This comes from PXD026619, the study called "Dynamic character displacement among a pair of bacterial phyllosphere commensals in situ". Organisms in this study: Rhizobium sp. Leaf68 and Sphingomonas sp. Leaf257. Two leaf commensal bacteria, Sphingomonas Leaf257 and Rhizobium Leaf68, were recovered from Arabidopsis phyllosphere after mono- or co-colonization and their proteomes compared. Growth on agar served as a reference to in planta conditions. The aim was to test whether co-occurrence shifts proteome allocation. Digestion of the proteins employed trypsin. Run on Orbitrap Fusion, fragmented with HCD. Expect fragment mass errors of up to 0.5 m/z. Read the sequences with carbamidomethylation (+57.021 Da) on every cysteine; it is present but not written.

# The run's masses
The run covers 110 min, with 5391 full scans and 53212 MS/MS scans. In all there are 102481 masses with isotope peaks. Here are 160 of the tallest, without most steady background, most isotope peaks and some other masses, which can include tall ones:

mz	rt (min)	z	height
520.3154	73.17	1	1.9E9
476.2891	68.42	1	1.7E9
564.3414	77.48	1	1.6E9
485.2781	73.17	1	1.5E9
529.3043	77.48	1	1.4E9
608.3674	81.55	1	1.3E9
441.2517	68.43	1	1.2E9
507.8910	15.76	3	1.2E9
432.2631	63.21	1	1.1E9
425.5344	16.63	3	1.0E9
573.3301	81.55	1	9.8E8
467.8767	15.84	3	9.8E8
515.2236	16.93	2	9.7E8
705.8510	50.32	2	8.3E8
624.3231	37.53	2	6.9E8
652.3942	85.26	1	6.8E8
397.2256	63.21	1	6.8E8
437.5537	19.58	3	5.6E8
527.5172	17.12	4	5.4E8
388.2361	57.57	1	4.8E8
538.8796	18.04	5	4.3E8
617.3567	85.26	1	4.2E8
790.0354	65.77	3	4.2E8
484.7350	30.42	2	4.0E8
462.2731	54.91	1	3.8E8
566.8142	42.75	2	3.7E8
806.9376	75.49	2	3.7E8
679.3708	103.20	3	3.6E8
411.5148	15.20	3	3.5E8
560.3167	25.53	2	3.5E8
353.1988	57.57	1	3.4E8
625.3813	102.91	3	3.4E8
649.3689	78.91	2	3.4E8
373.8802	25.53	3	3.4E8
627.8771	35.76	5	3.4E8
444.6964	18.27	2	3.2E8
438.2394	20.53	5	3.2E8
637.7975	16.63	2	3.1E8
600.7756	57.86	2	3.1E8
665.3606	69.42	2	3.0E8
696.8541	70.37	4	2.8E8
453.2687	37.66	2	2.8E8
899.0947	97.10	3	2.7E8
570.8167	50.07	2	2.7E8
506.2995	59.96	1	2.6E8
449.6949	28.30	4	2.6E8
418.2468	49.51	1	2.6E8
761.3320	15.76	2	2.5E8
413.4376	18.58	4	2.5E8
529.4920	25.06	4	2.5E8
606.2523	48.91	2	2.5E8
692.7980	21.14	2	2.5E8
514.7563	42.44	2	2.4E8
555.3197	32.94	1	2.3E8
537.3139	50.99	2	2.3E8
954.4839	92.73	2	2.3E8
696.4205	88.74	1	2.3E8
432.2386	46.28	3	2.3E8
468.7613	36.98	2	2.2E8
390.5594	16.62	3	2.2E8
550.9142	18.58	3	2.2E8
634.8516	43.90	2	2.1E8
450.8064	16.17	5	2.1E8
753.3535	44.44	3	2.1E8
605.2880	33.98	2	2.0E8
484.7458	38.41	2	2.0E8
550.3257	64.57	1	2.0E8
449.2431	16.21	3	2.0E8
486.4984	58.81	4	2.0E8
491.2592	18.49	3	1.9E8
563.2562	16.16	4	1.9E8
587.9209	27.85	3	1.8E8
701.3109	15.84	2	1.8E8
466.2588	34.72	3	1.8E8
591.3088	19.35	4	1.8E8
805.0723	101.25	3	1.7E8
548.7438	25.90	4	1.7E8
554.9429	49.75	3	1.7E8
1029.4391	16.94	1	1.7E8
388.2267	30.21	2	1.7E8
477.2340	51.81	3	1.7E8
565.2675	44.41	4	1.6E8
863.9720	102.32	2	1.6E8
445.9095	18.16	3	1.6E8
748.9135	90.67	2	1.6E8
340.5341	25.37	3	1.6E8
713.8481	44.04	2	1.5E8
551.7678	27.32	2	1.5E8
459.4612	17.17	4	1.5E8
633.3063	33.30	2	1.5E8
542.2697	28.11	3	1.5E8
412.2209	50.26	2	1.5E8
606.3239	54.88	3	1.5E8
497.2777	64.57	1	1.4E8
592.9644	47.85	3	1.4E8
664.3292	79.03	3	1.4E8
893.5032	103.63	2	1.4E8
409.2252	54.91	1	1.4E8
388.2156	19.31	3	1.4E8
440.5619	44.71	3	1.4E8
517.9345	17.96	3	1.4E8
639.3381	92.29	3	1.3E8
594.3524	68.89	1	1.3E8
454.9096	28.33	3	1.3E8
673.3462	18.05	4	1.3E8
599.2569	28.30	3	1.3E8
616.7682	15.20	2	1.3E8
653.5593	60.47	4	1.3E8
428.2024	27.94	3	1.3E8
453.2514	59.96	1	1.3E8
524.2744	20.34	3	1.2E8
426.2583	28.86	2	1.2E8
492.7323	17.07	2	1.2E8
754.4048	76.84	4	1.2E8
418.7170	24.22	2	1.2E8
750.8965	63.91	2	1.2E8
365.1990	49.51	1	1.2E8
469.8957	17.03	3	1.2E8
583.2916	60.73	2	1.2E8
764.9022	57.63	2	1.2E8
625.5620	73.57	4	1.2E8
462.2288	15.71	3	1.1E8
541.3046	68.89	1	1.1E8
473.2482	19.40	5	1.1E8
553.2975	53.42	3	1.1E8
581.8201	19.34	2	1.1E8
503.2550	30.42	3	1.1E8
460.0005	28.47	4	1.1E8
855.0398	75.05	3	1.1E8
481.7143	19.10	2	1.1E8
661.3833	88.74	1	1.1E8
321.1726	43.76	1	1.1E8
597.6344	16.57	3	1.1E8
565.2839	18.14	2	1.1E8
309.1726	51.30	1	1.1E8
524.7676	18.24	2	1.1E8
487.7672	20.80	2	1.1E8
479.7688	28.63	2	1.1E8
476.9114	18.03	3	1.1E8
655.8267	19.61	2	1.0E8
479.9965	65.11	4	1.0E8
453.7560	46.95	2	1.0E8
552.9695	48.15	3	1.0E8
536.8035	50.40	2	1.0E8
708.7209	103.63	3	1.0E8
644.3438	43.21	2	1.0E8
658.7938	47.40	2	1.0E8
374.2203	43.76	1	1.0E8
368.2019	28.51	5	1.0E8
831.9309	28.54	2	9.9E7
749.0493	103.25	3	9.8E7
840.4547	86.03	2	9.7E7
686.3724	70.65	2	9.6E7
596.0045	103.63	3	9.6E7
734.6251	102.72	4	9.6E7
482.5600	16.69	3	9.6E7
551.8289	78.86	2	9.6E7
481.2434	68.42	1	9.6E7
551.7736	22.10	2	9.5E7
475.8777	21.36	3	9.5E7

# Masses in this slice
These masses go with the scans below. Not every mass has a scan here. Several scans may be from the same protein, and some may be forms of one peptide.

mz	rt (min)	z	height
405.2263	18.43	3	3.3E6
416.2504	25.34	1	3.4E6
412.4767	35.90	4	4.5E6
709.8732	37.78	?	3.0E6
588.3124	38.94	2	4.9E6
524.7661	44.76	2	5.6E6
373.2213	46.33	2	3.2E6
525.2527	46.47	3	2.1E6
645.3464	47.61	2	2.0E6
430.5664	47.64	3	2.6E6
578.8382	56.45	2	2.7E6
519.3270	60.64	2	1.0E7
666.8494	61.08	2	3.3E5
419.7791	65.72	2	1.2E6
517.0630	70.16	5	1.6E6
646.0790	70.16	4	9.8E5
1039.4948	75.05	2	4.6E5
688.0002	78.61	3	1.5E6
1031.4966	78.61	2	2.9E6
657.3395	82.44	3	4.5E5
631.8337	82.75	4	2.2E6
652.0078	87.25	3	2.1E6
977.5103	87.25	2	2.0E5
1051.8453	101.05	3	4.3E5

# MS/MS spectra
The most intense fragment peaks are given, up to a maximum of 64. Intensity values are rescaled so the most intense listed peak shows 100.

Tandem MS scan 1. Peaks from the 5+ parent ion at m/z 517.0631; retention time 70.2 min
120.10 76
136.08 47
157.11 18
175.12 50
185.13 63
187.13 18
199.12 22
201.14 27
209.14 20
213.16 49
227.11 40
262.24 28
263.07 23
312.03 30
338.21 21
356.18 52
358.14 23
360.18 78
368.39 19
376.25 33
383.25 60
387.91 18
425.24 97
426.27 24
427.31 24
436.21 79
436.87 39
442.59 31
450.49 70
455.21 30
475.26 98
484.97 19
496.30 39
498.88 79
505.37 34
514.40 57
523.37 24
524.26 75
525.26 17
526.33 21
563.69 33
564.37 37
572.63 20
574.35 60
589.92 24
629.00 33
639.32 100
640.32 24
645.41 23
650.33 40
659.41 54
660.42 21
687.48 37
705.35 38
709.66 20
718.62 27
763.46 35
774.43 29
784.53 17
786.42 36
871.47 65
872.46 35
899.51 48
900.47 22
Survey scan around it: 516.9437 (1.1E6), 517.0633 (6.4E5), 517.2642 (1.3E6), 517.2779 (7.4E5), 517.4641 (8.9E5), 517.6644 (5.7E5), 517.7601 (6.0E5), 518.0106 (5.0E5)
Annotation: 498.88 = b9++ | 450.49 = b8++ | 871.47 = y7 | 185.13 = a2 | 383.25 = y3 | 659.41 = y5 | 175.12 = y1 | 213.16 = b2 | 899.51 = b8 or y15++ | 136.08 = imm. Y | 496.30 = y4 | 564.37 = b10++ | 872.46 = y7 M+1 | 629.00 = b11++ | 774.43 = y6 | 660.42 = y5 M+1 | 387.91 = y6++ | 784.53 = b7
Top hit: VIAIHHLDPMEPEEVPDYIAHR
Confidence: 99%
From: AAA family ATPase (N4G62_10970, A0ABU5LRJ4, Sphingomonas sanguinis)

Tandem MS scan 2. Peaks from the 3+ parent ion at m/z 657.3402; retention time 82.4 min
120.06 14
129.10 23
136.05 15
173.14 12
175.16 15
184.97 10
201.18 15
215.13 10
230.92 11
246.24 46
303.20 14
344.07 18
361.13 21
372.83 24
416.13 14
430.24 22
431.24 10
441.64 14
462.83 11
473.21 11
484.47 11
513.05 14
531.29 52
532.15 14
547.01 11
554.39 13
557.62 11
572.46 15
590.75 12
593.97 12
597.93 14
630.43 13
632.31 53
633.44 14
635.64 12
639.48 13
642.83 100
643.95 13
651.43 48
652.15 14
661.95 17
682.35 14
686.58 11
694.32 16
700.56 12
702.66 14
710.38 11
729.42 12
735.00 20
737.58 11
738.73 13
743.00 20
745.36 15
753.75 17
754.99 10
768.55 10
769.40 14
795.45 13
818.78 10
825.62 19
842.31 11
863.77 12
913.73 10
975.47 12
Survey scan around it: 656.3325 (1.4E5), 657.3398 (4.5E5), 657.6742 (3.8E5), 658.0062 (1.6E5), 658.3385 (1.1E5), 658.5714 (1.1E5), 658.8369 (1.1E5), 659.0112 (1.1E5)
Annotation: 632.31 = y6 | 531.29 = y5 | 651.43 = precursor-H2O+++ | 246.24 = y2 | 129.10 = a2 | 361.13 = y3 | 175.16 = y1 | 745.36 = y7 | 532.15 = y5 M+1 | 682.35 = b6 | 633.44 = y6 M+1 | 795.45 = b7 | 554.39 = b5 | 975.47 = y9
Top hit: GVM[+15.9949]LHQLSIDDLTGIDAR
Confidence: 99%
From: Argininosuccinate lyase (argH, A0A7Y7QVI0, Sphingomonas sanguinis)

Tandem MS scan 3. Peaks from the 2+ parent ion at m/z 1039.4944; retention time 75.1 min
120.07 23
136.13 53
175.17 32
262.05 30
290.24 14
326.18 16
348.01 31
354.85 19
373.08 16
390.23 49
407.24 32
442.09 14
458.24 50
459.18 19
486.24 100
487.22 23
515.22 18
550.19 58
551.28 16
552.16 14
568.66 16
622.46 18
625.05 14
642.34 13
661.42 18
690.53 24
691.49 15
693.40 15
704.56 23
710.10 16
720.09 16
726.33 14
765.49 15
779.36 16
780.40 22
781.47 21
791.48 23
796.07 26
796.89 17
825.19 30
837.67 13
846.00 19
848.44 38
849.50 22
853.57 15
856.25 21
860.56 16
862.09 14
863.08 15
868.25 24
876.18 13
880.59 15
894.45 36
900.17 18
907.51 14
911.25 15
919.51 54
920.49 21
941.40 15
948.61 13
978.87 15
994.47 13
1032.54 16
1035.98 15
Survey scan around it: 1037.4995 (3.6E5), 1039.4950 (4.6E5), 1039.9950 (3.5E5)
Annotation: 486.24 = y4 | 550.19 = b4 | 919.51 = y9 | 390.23 = b3 | 848.44 = y8 | 175.17 = y1 | 262.05 = b2 | 690.53 = y6 | 487.22 = y4 M+1 | 791.48 = y7 | 849.50 = y8 M+1 | 920.49 = y9 M+1 | 373.08 = b3-NH3 | 1032.54 = y10 | 551.28 = b4 M+1 | 290.24 = y2
Top hit: M[+15.9949]NQCPLGSAALAGTGFPVDR
Confidence: 99%
From: Argininosuccinate lyase (argH, A0A7Y7QVI0, Sphingomonas sanguinis)

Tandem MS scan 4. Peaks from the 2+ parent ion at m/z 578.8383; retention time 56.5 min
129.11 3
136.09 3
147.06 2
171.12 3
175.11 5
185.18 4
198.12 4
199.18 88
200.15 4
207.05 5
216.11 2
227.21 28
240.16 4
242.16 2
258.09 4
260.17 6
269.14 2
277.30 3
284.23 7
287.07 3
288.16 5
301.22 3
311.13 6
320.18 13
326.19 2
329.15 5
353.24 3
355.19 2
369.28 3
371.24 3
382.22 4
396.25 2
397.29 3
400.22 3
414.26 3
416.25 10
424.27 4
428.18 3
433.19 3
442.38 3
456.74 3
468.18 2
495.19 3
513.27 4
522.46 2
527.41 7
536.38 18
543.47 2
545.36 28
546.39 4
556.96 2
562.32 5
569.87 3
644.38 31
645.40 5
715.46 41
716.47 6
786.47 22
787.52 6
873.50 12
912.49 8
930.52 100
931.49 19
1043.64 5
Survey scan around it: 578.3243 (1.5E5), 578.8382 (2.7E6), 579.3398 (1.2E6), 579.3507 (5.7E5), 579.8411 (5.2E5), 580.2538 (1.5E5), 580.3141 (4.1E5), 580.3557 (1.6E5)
Annotation: 930.52 = y9 | 199.18 = a2 | 715.46 = y6 | 644.38 = y5 | 227.21 = b2 | 545.36 = y4 | 786.47 = y7 | 931.49 = y9 M+1 | 873.50 = y8 | 416.25 = y3 | 912.49 = y9-H2O | 284.23 = b3 | 527.41 = y4-H2O | 716.47 = y6 M+1 | 787.52 = y7 M+1 | 175.11 = y1 | 645.40 = y5 M+1 | 1043.64 = y10 | 288.16 = y2 | 424.27 = b5-H2O | 546.39 = y4 M+1 | 414.26 = a5 | 371.24 = b4 | 353.24 = b4-H2O | 569.87 = precursor-H2O++ | 442.38 = b5
Top hit: LLGSAAVEQLR
Confidence: 99%
From: AAA family ATPase (N4G62_10970, A0ABU5LRJ4, Sphingomonas sanguinis)

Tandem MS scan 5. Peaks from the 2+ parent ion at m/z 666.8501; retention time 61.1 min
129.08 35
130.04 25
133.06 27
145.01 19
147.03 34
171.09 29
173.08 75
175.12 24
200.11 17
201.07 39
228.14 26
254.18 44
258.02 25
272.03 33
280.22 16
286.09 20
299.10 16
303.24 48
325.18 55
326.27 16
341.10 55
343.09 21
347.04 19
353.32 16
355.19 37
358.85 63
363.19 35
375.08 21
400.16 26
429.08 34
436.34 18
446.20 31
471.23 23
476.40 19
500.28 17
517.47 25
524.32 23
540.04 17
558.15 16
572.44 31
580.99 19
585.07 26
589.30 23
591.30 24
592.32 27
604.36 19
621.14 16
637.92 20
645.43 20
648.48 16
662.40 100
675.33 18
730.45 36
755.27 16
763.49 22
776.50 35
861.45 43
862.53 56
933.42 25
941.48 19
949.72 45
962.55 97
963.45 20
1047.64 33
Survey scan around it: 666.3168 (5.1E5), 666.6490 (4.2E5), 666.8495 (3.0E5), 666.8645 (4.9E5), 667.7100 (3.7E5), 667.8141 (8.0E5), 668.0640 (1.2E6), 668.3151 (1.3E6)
Annotation: 662.40 = y5 | 173.08 = b1 | 862.53 = y7 | 303.24 = y2 | 1047.64 = y9 | 400.16 = b3 | 933.42 = y8 | 175.12 = y1 | 471.23 = b4 | 524.32 = y9++ | 286.09 = b2 | 580.99 = y10++ | 145.01 = a1 | 558.15 = b5
Top hit: [+43.0058]-EINASIPFDKR
Confidence: 90%
From: Argininosuccinate lyase (argH, A0A7Y7QVI0, Sphingomonas sanguinis)

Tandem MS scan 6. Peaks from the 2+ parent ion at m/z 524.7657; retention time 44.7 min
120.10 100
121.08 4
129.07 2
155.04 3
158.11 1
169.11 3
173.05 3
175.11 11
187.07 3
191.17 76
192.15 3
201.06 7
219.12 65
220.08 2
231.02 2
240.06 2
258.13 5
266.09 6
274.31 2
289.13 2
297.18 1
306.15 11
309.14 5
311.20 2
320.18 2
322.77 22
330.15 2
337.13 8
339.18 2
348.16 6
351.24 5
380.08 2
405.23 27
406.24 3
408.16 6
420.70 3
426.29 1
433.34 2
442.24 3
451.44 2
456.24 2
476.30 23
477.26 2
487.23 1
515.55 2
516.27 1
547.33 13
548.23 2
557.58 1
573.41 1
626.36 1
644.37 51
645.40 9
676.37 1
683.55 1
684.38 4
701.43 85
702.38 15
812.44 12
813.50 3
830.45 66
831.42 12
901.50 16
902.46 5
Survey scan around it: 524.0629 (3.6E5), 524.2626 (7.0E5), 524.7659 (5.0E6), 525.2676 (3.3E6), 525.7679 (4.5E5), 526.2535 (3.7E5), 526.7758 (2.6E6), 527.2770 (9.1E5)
Annotation: 701.43 = y7 | 191.17 = a2 | 830.45 = y8 | 219.12 = b2 | 644.37 = y6 | 405.23 = b4 or y3 | 476.30 = y4 | 322.77 = y6++ | 901.50 = y9 | 702.38 = y7 M+1 | 547.33 = y5 | 812.44 = y8-H2O | 831.42 = y8 M+1 | 306.15 = y2 | 175.11 = y1 | 645.40 = y6 M+1 | 201.06 = b2-H2O | 348.16 = b3 | 351.24 = y7++ | 902.46 = y9 M+1 | 684.38 = y7-NH3 | 320.18 = a3 | 289.13 = y2-NH3 | 548.23 = y5 M+1 | 477.26 = y4 M+1
Top hit: FAEGPAAVMR
Confidence: 99%
From: Argininosuccinate lyase (argH, A0A7Y7QVI0, Sphingomonas sanguinis)

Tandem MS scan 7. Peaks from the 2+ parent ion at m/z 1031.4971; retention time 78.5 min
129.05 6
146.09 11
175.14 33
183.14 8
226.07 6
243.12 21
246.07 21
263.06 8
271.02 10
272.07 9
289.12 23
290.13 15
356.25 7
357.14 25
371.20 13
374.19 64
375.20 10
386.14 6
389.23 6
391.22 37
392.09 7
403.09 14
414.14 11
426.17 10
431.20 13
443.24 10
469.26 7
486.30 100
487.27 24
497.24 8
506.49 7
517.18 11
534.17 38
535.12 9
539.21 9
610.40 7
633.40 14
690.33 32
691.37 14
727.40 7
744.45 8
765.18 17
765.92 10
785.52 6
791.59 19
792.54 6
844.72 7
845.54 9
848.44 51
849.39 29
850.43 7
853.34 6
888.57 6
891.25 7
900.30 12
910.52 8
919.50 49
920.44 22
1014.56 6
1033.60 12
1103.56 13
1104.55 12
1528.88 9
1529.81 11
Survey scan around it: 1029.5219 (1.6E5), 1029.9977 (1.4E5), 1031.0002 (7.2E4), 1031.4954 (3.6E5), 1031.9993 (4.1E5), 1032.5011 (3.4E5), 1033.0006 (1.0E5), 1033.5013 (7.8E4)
Relative to scan 3, this peptide measures about 15.99 Da lighter. Recurring here: scan 3's y1, y2, y4, y6, y7, y8 and y9. Moved by the same mass: scan 3's b2 to 246.07, b3 to 374.19, b4 to 534.17.
Annotation: 486.30 = y4 | 374.19 = b3 | 848.44 = y8 | 919.50 = y9 | 534.17 = b4 | 175.14 = y1 | 690.33 = y6 | 849.39 = y8 M+1 | 357.14 = b3-NH3 | 487.27 = y4 M+1 | 920.44 = y9 M+1 | 246.07 = b2 | 791.59 = y7 | 765.18 = y16++ | 290.13 = y2 | 691.37 = y6 M+1 | 633.40 = y5 | 1103.56 = y11 | 371.20 = y3-H2O | 517.18 = b4-NH3 | 375.20 = b3 M+1 | 535.12 = b4 M+1 | 1528.88 = y16 | 744.45 = b6 | 469.26 = y4-NH3 | 356.25 = b3-H2O | 727.40 = b6-NH3 | 888.57 = b8 | 792.54 = y7 M+1 | 389.23 = y3 | 1014.56 = y10-H2O
Top hit: MNQCPLGSAALAGTGFPVDR
Confidence: 99%
From: Argininosuccinate lyase (argH, A0A7Y7QVI0, Sphingomonas sanguinis)

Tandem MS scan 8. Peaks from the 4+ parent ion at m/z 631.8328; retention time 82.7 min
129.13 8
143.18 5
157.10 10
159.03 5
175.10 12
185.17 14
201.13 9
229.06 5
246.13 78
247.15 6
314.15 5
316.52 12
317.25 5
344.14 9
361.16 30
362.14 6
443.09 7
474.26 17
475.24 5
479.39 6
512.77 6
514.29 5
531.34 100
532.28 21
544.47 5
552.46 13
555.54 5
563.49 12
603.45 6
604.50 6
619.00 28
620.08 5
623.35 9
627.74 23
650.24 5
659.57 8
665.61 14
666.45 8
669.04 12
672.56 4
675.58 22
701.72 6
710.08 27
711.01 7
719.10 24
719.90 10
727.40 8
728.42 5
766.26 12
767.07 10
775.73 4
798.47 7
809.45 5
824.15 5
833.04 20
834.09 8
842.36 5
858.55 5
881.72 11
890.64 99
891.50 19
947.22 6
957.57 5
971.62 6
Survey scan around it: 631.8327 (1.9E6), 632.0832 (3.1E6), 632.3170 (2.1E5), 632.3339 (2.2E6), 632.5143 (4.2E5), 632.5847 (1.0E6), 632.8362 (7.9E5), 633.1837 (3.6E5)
Compared with scan 2, the neutral mass is about 554.30 Da heavier. The peaks in common include scan 2's y1, y2, y3 and y5.
Annotation: 531.34 = y5 | 890.64 = b16++ | 246.13 = y2 | 361.16 = y3 | 619.00 = b11++ | 710.08 = b13-H2O++ | 719.10 = b13++ | 675.58 = b12++ | 532.28 = y5 M+1 | 833.04 = b15++ | 474.26 = y4 | 185.17 = b2 | 665.61 = b18+++ | 175.10 = y1 | 157.10 = a2 or y1-H2O | 344.14 = y3-NH3 | 443.09 = b4 | 971.62 = b9 | 947.22 = b17++ | 362.14 = y3 M+1 | 514.29 = y5-NH3 | 475.24 = y4 M+1 | 858.55 = b8 | 314.15 = b3 | 842.36 = y8-H2O
Top hit: LAEEKGVMLHQLSIDDLTGIDAR
Confidence: 99%
From: Argininosuccinate lyase (argH, A0A7Y7QVI0, Sphingomonas sanguinis)

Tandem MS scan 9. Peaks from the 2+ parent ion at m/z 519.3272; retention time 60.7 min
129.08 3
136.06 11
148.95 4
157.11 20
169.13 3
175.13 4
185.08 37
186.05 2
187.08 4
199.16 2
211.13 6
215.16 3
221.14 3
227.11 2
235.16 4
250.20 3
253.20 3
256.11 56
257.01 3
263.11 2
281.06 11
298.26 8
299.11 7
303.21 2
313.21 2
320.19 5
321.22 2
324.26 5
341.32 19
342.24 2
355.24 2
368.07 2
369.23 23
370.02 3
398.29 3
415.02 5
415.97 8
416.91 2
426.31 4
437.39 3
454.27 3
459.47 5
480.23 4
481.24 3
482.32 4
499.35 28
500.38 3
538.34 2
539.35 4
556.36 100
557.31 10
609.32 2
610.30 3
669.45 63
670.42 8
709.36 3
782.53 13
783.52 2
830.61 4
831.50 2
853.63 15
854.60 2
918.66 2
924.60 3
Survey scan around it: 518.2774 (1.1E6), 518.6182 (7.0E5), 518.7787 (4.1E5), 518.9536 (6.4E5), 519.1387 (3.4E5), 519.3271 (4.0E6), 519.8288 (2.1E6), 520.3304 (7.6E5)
Annotation: 556.36 = y6 | 669.45 = y7 | 256.11 = b3 | 185.08 = b2 | 499.35 = y5 | 369.23 = b4 | 157.11 = y1-H2O or a2 | 341.32 = a4 | 853.63 = y9 | 782.53 = y8 | 557.31 = y6 M+1 | 670.42 = y7 M+1 | 175.13 = y1 | 924.60 = y10 | 500.38 = y5 M+1 | 250.20 = y5++ | 215.16 = y2-NH3 | 783.52 = y8 M+1 | 854.60 = y9 M+1 | 303.21 = y3 | 538.34 = y6-H2O
Top hit: LAALIGPVAGR
Confidence: 99%
From: Argininosuccinate lyase (argH, A0A7Y7QVI0, Sphingomonas sanguinis)

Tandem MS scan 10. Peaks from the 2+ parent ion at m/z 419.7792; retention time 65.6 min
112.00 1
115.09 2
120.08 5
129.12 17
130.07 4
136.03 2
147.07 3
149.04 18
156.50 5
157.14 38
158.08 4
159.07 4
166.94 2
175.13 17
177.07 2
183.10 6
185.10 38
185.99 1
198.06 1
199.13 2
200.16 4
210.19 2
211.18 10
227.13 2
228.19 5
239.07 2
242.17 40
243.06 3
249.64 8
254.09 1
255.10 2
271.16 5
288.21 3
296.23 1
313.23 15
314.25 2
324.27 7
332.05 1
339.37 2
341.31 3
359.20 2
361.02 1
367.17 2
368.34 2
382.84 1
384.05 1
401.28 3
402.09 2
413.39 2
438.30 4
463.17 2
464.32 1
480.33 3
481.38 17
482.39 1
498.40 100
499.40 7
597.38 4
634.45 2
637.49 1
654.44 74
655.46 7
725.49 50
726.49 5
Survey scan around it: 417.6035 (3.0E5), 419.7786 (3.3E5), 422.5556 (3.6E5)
Annotation: 498.40 = y4 | 157.14 = y1-H2O | 175.13 = y1 | 481.38 = y4-NH3 | 313.23 = a3 | 211.18 = b2-NH3 | 249.64 = y4++ | 499.40 = y4 M+1 | 324.27 = b3-NH3 | 271.16 = y2-NH3 | 228.19 = b2 | 200.16 = a2 | 438.30 = b4 | 288.21 = y2 | 401.28 = y3 | 480.33 = y4-H2O | 341.31 = b3 | 482.39 = y4-NH3 M+1
Top hit: QVIPLIR
Confidence: 75%

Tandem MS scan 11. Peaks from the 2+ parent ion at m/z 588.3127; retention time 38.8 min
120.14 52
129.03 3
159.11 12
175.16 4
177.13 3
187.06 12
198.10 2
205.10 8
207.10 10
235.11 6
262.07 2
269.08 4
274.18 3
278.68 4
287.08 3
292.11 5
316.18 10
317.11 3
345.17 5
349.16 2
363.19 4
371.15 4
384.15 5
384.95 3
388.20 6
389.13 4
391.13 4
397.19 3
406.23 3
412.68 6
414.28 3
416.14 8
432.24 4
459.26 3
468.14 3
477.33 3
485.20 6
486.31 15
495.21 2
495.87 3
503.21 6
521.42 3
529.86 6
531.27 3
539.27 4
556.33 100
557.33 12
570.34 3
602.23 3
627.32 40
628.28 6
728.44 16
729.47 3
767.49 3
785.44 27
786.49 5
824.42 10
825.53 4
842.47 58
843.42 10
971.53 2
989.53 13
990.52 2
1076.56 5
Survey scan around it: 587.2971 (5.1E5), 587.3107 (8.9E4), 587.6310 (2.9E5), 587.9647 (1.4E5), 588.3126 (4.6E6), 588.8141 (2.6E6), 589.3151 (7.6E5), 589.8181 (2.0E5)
Annotation: 556.33 = y5 | 842.47 = y9 | 120.14 = imm. F | 627.32 = y6 | 785.44 = y8 | 728.44 = y7 | 486.31 = y10-H2O++ | 989.53 = y10 | 187.06 = b2 | 557.33 = y5 M+1 | 159.11 = a2 | 824.42 = y9-H2O | 316.18 = b3-H2O | 843.42 = y9 M+1 | 628.28 = y6 M+1 | 388.20 = y3 | 1076.56 = y11 | 786.49 = y8 M+1 | 175.16 = y1 | 371.15 = y3-NH3 | 391.13 = b4 | 363.19 = a4 | 602.23 = b7-H2O | 459.26 = y4 | 729.47 = y7 M+1 | 274.18 = y2 | 531.27 = b6-H2O | 767.49 = y8-H2O | 990.52 = y10 M+1 | 971.53 = y10-H2O
Top hit: VSFGGTAPANVR
Confidence: 99%
From: Argininosuccinate lyase (argH, A0A7Y7QVI0, Sphingomonas sanguinis)

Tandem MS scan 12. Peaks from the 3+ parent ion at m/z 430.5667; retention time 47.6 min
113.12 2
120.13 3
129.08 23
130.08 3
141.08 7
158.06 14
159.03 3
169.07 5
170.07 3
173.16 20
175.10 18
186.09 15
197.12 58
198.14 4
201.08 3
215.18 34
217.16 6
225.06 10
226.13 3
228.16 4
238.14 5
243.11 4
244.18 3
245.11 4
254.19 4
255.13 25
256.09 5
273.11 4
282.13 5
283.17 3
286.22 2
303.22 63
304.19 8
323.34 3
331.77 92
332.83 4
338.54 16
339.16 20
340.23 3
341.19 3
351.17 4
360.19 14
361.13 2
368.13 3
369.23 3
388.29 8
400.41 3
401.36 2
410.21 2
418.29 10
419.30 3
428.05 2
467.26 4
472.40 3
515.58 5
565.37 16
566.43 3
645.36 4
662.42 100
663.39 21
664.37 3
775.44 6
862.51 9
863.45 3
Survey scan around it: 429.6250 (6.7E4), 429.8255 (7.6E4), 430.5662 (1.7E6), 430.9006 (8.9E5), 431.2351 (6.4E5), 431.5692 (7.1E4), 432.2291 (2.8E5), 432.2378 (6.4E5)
Relative to scan 5, this peptide measures about 43.01 Da lighter. Shared peaks include that scan's y1, y2, y5 and y7. Moved by the same mass: that scan's b2 to 243.11.
Annotation: 662.42 = y5 | 331.77 = y5++ | 303.22 = y2 | 215.18 = a2 | 663.39 = y5 M+1 | 339.16 = b3-H2O | 175.10 = y1 | 565.37 = y4 | 158.06 = y1-NH3 | 225.06 = b2-H2O | 418.29 = y3 | 862.51 = y7 | 388.29 = y6++ | 775.44 = y6 | 467.26 = y8++ | 243.11 = b2 | 120.13 = imm. F | 566.43 = y4 M+1 | 863.45 = y7 M+1 | 419.30 = y3 M+1 | 410.21 = b4-H2O | 286.22 = y2-NH3
Top hit: EINASIPFDKR
Confidence: 99%
From: Argininosuccinate lyase (argH, A0A7Y7QVI0, Sphingomonas sanguinis)

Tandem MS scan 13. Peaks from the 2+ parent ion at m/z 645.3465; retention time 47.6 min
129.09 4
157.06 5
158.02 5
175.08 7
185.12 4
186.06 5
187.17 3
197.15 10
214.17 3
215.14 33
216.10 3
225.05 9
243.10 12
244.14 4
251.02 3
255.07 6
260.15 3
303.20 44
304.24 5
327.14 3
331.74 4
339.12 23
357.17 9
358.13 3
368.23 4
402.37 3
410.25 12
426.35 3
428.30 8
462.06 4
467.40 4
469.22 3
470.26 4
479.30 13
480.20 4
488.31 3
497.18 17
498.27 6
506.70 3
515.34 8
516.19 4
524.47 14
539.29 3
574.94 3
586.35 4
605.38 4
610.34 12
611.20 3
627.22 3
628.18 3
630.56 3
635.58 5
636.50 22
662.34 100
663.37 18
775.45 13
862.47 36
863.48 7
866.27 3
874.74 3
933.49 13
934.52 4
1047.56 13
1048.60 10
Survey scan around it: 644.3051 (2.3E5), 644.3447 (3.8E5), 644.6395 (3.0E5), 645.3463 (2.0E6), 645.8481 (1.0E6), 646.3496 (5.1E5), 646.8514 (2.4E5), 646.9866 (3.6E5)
Same neutral mass as scan 12, at another charge and at about the same time. The peaks in common include that scan's b2, y1, y2, y5, y5++, y6, y7 and y8++.
Annotation: 662.34 = y5 | 303.20 = y2 | 862.47 = y7 | 215.14 = a2 | 339.12 = b3-H2O | 636.50 = precursor-H2O++ | 663.37 = y5 M+1 | 497.18 = b5-H2O | 524.47 = y9++ | 1047.56 = y9 | 933.49 = y8 | 775.45 = y6 | 410.25 = b4-H2O | 610.34 = b6-H2O | 243.10 = b2 | 1048.60 = y9 M+1 | 225.05 = b2-H2O | 357.17 = b3 | 515.34 = b5 or y9-H2O++ | 428.30 = b4 | 175.08 = y1 | 863.48 = y7 M+1 | 157.06 = y1-H2O | 467.40 = y8++ | 934.52 = y8 M+1 | 331.74 = y5++ | 358.13 = b3 M+1
Top hit: EINASIPFDKR
Confidence: 99%
From: Argininosuccinate lyase (argH, A0A7Y7QVI0, Sphingomonas sanguinis)

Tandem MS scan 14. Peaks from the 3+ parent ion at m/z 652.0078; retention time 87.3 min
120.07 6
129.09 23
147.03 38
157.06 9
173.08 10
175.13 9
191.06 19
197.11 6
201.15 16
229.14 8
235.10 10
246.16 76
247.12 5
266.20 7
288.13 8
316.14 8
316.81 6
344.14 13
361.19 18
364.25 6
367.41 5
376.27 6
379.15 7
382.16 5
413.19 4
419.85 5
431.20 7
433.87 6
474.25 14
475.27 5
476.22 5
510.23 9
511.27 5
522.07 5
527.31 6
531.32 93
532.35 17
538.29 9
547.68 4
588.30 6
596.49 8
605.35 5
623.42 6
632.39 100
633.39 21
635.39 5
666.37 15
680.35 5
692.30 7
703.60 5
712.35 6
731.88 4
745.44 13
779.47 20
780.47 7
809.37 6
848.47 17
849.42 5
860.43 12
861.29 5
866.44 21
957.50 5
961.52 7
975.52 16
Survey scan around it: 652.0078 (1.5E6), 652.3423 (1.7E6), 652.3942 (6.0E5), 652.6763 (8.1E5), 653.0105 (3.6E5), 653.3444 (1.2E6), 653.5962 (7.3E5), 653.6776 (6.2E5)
Against scan 2, the neutral mass is about 16.00 Da lighter. The peaks in common include scan 2's y1, y2, y3, y5, y6, y7 and y9. Shifted by that mass: that scan's b5 to 538.29, b6 to 666.37, b7 to 779.47.
Annotation: 632.39 = y6 | 531.32 = y5 | 246.16 = y2 | 129.09 = a2 | 866.44 = b8 | 633.39 = y6 M+1 | 779.47 = b7 | 361.19 = y3 | 532.35 = y5 M+1 | 848.47 = b8-H2O | 975.52 = y9 | 201.15 = b4++ | 666.37 = b6 | 474.25 = y4 | 745.44 = y7 | 344.14 = y3-NH3 | 860.43 = y8 | 157.06 = b2 | 175.13 = y1 | 538.29 = b5 | 229.14 = y2-NH3 | 288.13 = b3 | 780.47 = b7 M+1 | 266.20 = y5++ | 961.52 = b9-H2O | 316.81 = y6++ | 433.87 = b8++ | 712.35 = b13++ | 588.30 = y11++ | 957.50 = y9-H2O | 475.27 = y4 M+1 | 605.35 = b11++ | 861.29 = y8 M+1
Top hit: GVMLHQLSIDDLTGIDAR
Confidence: 99%
From: Argininosuccinate lyase (argH, A0A7Y7QVI0, Sphingomonas sanguinis)

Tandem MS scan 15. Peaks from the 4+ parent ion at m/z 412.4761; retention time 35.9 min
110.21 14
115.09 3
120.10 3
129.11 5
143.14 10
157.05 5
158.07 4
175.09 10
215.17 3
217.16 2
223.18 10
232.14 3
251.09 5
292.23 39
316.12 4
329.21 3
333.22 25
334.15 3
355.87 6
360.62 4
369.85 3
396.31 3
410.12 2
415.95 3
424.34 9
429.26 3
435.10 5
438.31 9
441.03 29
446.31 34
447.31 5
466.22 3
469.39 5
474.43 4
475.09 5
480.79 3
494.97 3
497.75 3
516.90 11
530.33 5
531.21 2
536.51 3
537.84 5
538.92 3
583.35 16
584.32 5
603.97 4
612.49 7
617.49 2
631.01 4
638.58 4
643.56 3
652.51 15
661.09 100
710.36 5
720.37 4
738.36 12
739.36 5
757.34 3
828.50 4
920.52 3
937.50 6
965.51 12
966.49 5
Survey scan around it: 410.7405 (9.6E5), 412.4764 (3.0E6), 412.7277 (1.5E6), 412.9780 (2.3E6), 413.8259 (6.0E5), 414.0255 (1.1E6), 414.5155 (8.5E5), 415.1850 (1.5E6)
Annotation: 661.09 = y11++ | 292.23 = y5++ | 446.31 = y4 | 441.03 = y11+++ | 333.22 = y3 | 583.35 = y5 | 110.21 = imm. H | 516.90 = y14+++ | 175.09 = y1 | 424.34 = b5 | 612.49 = y10++ | 129.11 = a2 | 447.31 = y4 M+1 | 584.32 = y5 M+1 | 720.37 = y6 | 120.10 = imm. F | 215.17 = y2-NH3 | 232.14 = y2 | 920.52 = y8
Top hit: VGGIPFREAHHITGR
Confidence: 99%
From: Argininosuccinate lyase (argH, A0A7Y7QVI0, Sphingomonas sanguinis)

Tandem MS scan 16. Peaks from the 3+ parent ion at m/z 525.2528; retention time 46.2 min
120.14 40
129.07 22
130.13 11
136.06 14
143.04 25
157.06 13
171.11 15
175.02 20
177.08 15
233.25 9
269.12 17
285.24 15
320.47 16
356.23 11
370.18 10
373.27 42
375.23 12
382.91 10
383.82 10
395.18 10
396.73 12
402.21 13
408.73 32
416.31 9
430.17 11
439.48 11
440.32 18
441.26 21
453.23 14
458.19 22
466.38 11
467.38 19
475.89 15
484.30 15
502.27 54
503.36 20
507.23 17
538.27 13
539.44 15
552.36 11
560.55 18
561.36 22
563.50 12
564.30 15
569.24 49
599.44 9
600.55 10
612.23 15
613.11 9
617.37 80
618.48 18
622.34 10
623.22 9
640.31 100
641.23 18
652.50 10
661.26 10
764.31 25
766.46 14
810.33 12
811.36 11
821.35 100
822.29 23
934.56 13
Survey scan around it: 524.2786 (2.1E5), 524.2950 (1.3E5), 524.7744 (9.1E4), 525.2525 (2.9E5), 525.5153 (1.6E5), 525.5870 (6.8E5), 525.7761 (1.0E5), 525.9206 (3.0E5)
Annotation: 640.31 = b6 | 821.35 = y7 | 617.37 = y5 | 502.27 = y4 | 569.24 = b5 | 373.27 = y3 | 120.14 = imm. F | 764.31 = y6 | 822.29 = y7 M+1 | 441.26 = b4 | 175.02 = y1 | 641.23 = b6 M+1 | 618.48 = y5 M+1 | 269.12 = b2 | 484.30 = y4-H2O | 285.24 = b5++ | 934.56 = y8 | 810.33 = b8 | 356.23 = y3-NH3 | 370.18 = b3
Top hit: HMTAQALGFDEPTR
Confidence: 99%
From: Argininosuccinate lyase (argH, A0A7Y7QVI0, Sphingomonas sanguinis)

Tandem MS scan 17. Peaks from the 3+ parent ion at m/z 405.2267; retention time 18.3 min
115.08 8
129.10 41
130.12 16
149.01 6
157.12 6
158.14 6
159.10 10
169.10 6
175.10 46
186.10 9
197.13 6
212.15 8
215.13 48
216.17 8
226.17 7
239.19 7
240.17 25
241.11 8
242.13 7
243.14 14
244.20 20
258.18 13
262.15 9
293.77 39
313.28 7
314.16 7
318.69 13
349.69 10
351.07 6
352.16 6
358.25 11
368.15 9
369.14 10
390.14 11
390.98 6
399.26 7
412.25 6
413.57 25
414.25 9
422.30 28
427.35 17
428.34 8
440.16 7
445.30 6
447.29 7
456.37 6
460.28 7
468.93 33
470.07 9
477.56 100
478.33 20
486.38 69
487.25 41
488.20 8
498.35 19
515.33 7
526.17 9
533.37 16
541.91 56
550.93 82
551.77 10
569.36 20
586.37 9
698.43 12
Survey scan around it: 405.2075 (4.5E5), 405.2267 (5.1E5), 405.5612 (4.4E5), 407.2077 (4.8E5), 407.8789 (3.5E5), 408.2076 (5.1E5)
Annotation: 550.93 = y9++ | 486.38 = y8++ | 215.13 = a2 | 175.10 = y1 | 293.77 = y5++ | 422.30 = y7++ | 498.35 = y4-NH3 | 427.35 = y3-NH3 | 243.14 = b2 | 258.18 = y4++ | 358.25 = y6++ | 586.37 = y5 | 515.33 = y4 | 314.16 = y2-NH3 | 313.28 = y2-H2O | 158.14 = y1-NH3
Top hit: LEQQEAALRR
Confidence: 99%
From: AAA family ATPase (N4G62_10970, A0ABU5LRJ4, Sphingomonas sanguinis)

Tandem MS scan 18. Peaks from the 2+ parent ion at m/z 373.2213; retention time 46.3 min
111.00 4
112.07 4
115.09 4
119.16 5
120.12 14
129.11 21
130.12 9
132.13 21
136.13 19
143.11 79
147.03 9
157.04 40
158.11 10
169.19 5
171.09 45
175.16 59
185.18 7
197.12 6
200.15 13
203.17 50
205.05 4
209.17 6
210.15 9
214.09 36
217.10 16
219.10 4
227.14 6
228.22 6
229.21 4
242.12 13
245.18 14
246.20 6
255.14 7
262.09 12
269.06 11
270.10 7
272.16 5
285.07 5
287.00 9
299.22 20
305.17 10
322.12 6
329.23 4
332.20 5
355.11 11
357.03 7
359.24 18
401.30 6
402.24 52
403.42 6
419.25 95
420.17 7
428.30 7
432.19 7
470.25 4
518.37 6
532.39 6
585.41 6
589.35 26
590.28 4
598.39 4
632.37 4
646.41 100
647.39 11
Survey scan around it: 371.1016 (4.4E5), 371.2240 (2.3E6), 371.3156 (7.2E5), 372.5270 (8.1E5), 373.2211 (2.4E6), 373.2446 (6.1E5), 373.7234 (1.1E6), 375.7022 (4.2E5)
Annotation: 646.41 = y6 | 419.25 = y3 | 175.16 = y1 | 402.24 = y3-NH3 | 157.04 = b2 | 214.09 = b3 | 589.35 = y5 | 129.11 = a2 | 299.22 = a4 | 120.12 = imm. F | 647.39 = y6 M+1 | 305.17 = y2-NH3 | 420.17 = y3 M+1 | 532.39 = y4 | 403.42 = y3-NH3 M+1 | 322.12 = y2 | 401.30 = y3-H2O | 590.28 = y5 M+1
Top hit: VGGIPFR
Confidence: 99%
From: Argininosuccinate lyase (argH, A0A7Y7QVI0, Sphingomonas sanguinis)

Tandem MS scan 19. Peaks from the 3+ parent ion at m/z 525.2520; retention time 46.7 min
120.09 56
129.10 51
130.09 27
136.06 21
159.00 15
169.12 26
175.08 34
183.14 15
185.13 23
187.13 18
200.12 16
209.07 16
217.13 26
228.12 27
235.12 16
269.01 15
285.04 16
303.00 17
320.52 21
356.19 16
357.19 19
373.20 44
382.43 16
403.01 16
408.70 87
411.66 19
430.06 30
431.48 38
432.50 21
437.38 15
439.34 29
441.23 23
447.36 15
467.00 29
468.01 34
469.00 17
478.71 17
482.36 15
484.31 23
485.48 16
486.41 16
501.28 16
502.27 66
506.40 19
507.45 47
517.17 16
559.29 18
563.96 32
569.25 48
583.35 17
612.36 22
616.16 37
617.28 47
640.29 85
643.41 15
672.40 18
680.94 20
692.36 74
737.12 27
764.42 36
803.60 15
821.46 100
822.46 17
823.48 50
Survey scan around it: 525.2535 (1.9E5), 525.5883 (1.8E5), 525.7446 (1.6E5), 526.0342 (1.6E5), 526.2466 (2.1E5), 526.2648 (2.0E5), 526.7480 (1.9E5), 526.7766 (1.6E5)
Same precursor as scan 16. The peaks in common include scan 16's b5, b6, y1, y3, y4, y5, y6 and y7.
Annotation: 821.46 = y7 | 640.29 = b6 | 502.27 = y4 | 120.09 = imm. F | 569.25 = b5 | 617.28 = y5 | 373.20 = y3 | 764.42 = y6 | 175.08 = y1 | 468.01 = y8++ | 441.23 = b4 | 411.66 = y7++ | 187.13 = y3++ | 822.46 = y7 M+1 | 356.19 = y3-NH3 | 269.01 = b2
Top hit: HMTAQALGFDEPTR
Confidence: 99%
From: Argininosuccinate lyase (argH, A0A7Y7QVI0, Sphingomonas sanguinis)

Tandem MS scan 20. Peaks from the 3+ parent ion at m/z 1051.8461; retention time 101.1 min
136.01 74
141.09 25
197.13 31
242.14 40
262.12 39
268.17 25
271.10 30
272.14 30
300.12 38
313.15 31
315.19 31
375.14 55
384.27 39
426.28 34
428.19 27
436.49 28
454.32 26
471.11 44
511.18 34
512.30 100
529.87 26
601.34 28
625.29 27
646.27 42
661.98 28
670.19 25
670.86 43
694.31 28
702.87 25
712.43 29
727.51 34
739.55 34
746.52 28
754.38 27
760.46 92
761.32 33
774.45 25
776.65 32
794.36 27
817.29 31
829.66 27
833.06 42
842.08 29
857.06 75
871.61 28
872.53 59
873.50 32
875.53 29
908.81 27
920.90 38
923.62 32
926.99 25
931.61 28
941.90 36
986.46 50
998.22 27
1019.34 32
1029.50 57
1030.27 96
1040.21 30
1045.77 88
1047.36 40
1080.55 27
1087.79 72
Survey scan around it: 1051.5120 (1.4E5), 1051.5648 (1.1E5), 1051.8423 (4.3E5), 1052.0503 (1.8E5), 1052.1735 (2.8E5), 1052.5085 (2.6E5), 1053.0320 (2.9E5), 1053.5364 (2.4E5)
Annotation: 512.30 = y4 | 760.46 = b14++ | 1045.77 = precursor-H2O+++ | 136.01 = imm. Y | 872.53 = y7 | 375.14 = y3 | 986.46 = y8 | 646.27 = b12++ | 262.12 = y2 | 873.50 = y7 M+1 | 315.19 = b3 | 817.29 = y14++ | 842.08 = b15++ | 712.43 = y6 | 931.61 = y16++ | 694.31 = y6-H2O or y18+++ | 998.22 = b18++ | 625.29 = y5 | 908.81 = y24+++ | 926.99 = b25+++ | 702.87 = b13++ | 774.45 = a8
Top hit: NSLDAVSDRDFAIDYLQAATNCSLHLSR at M+1
Confidence: 99%
From: Argininosuccinate lyase (argH, A0A7Y7QVI0, Sphingomonas sanguinis)

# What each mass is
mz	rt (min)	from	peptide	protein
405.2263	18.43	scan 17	LEQQEAALRR	AAA family ATPase (A0ABU5LRJ4)
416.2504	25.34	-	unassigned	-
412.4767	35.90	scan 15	VGGIPFREAHHITGR	argH
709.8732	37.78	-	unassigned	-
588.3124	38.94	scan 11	VSFGGTAPANVR	argH
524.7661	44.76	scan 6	FAEGPAAVMR	argH
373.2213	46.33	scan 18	VGGIPFR	argH
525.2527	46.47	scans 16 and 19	HMTAQALGFDEPTR	argH
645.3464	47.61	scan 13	EINASIPFDKR	argH
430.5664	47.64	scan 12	EINASIPFDKR	argH
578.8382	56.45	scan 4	LLGSAAVEQLR	AAA family ATPase (A0ABU5LRJ4)
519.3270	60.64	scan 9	LAALIGPVAGR	argH
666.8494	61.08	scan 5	[+43.0058]-EINASIPFDKR	argH
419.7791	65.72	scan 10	QVIPLIR (uncertain)	-
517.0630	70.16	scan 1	VIAIHHLDPMEPEEVPDYIAHR	AAA family ATPase (A0ABU5LRJ4)
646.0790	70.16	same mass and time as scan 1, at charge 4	VIAIHHLDPMEPEEVPDYIAHR	AAA family ATPase (A0ABU5LRJ4)
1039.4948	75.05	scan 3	M[+15.9949]NQCPLGSAALAGTGFPVDR	argH
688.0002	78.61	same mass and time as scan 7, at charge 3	MNQCPLGSAALAGTGFPVDR	argH
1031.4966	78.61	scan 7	MNQCPLGSAALAGTGFPVDR	argH
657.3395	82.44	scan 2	GVM[+15.9949]LHQLSIDDLTGIDAR	argH
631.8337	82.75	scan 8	LAEEKGVMLHQLSIDDLTGIDAR	argH
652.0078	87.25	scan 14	GVMLHQLSIDDLTGIDAR	argH
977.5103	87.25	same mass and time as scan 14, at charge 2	GVMLHQLSIDDLTGIDAR	argH
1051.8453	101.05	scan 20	NSLDAVSDRDFAIDYLQAATNCSLHLSR at M+1	argH

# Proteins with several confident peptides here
- Scans 1, 4 and 17: 3 peptides of AAA family ATPase (N4G62_10970, A0ABU5LRJ4, Sphingomonas sanguinis). These scans cover residues 171-181, 184-205 and 392-401 of its 436 residues.
- Scans 2, 3, 5, 6, 7, 8, 9, 11, 12, 13, 14, 15, 16, 18, 19 and 20: 11 peptides of Argininosuccinate lyase (argH, A0A7Y7QVI0, Sphingomonas sanguinis). These scans cover residues 6-26, 89-99, 187-248, 374-388, 392-414 and 433-444 of its 455 residues.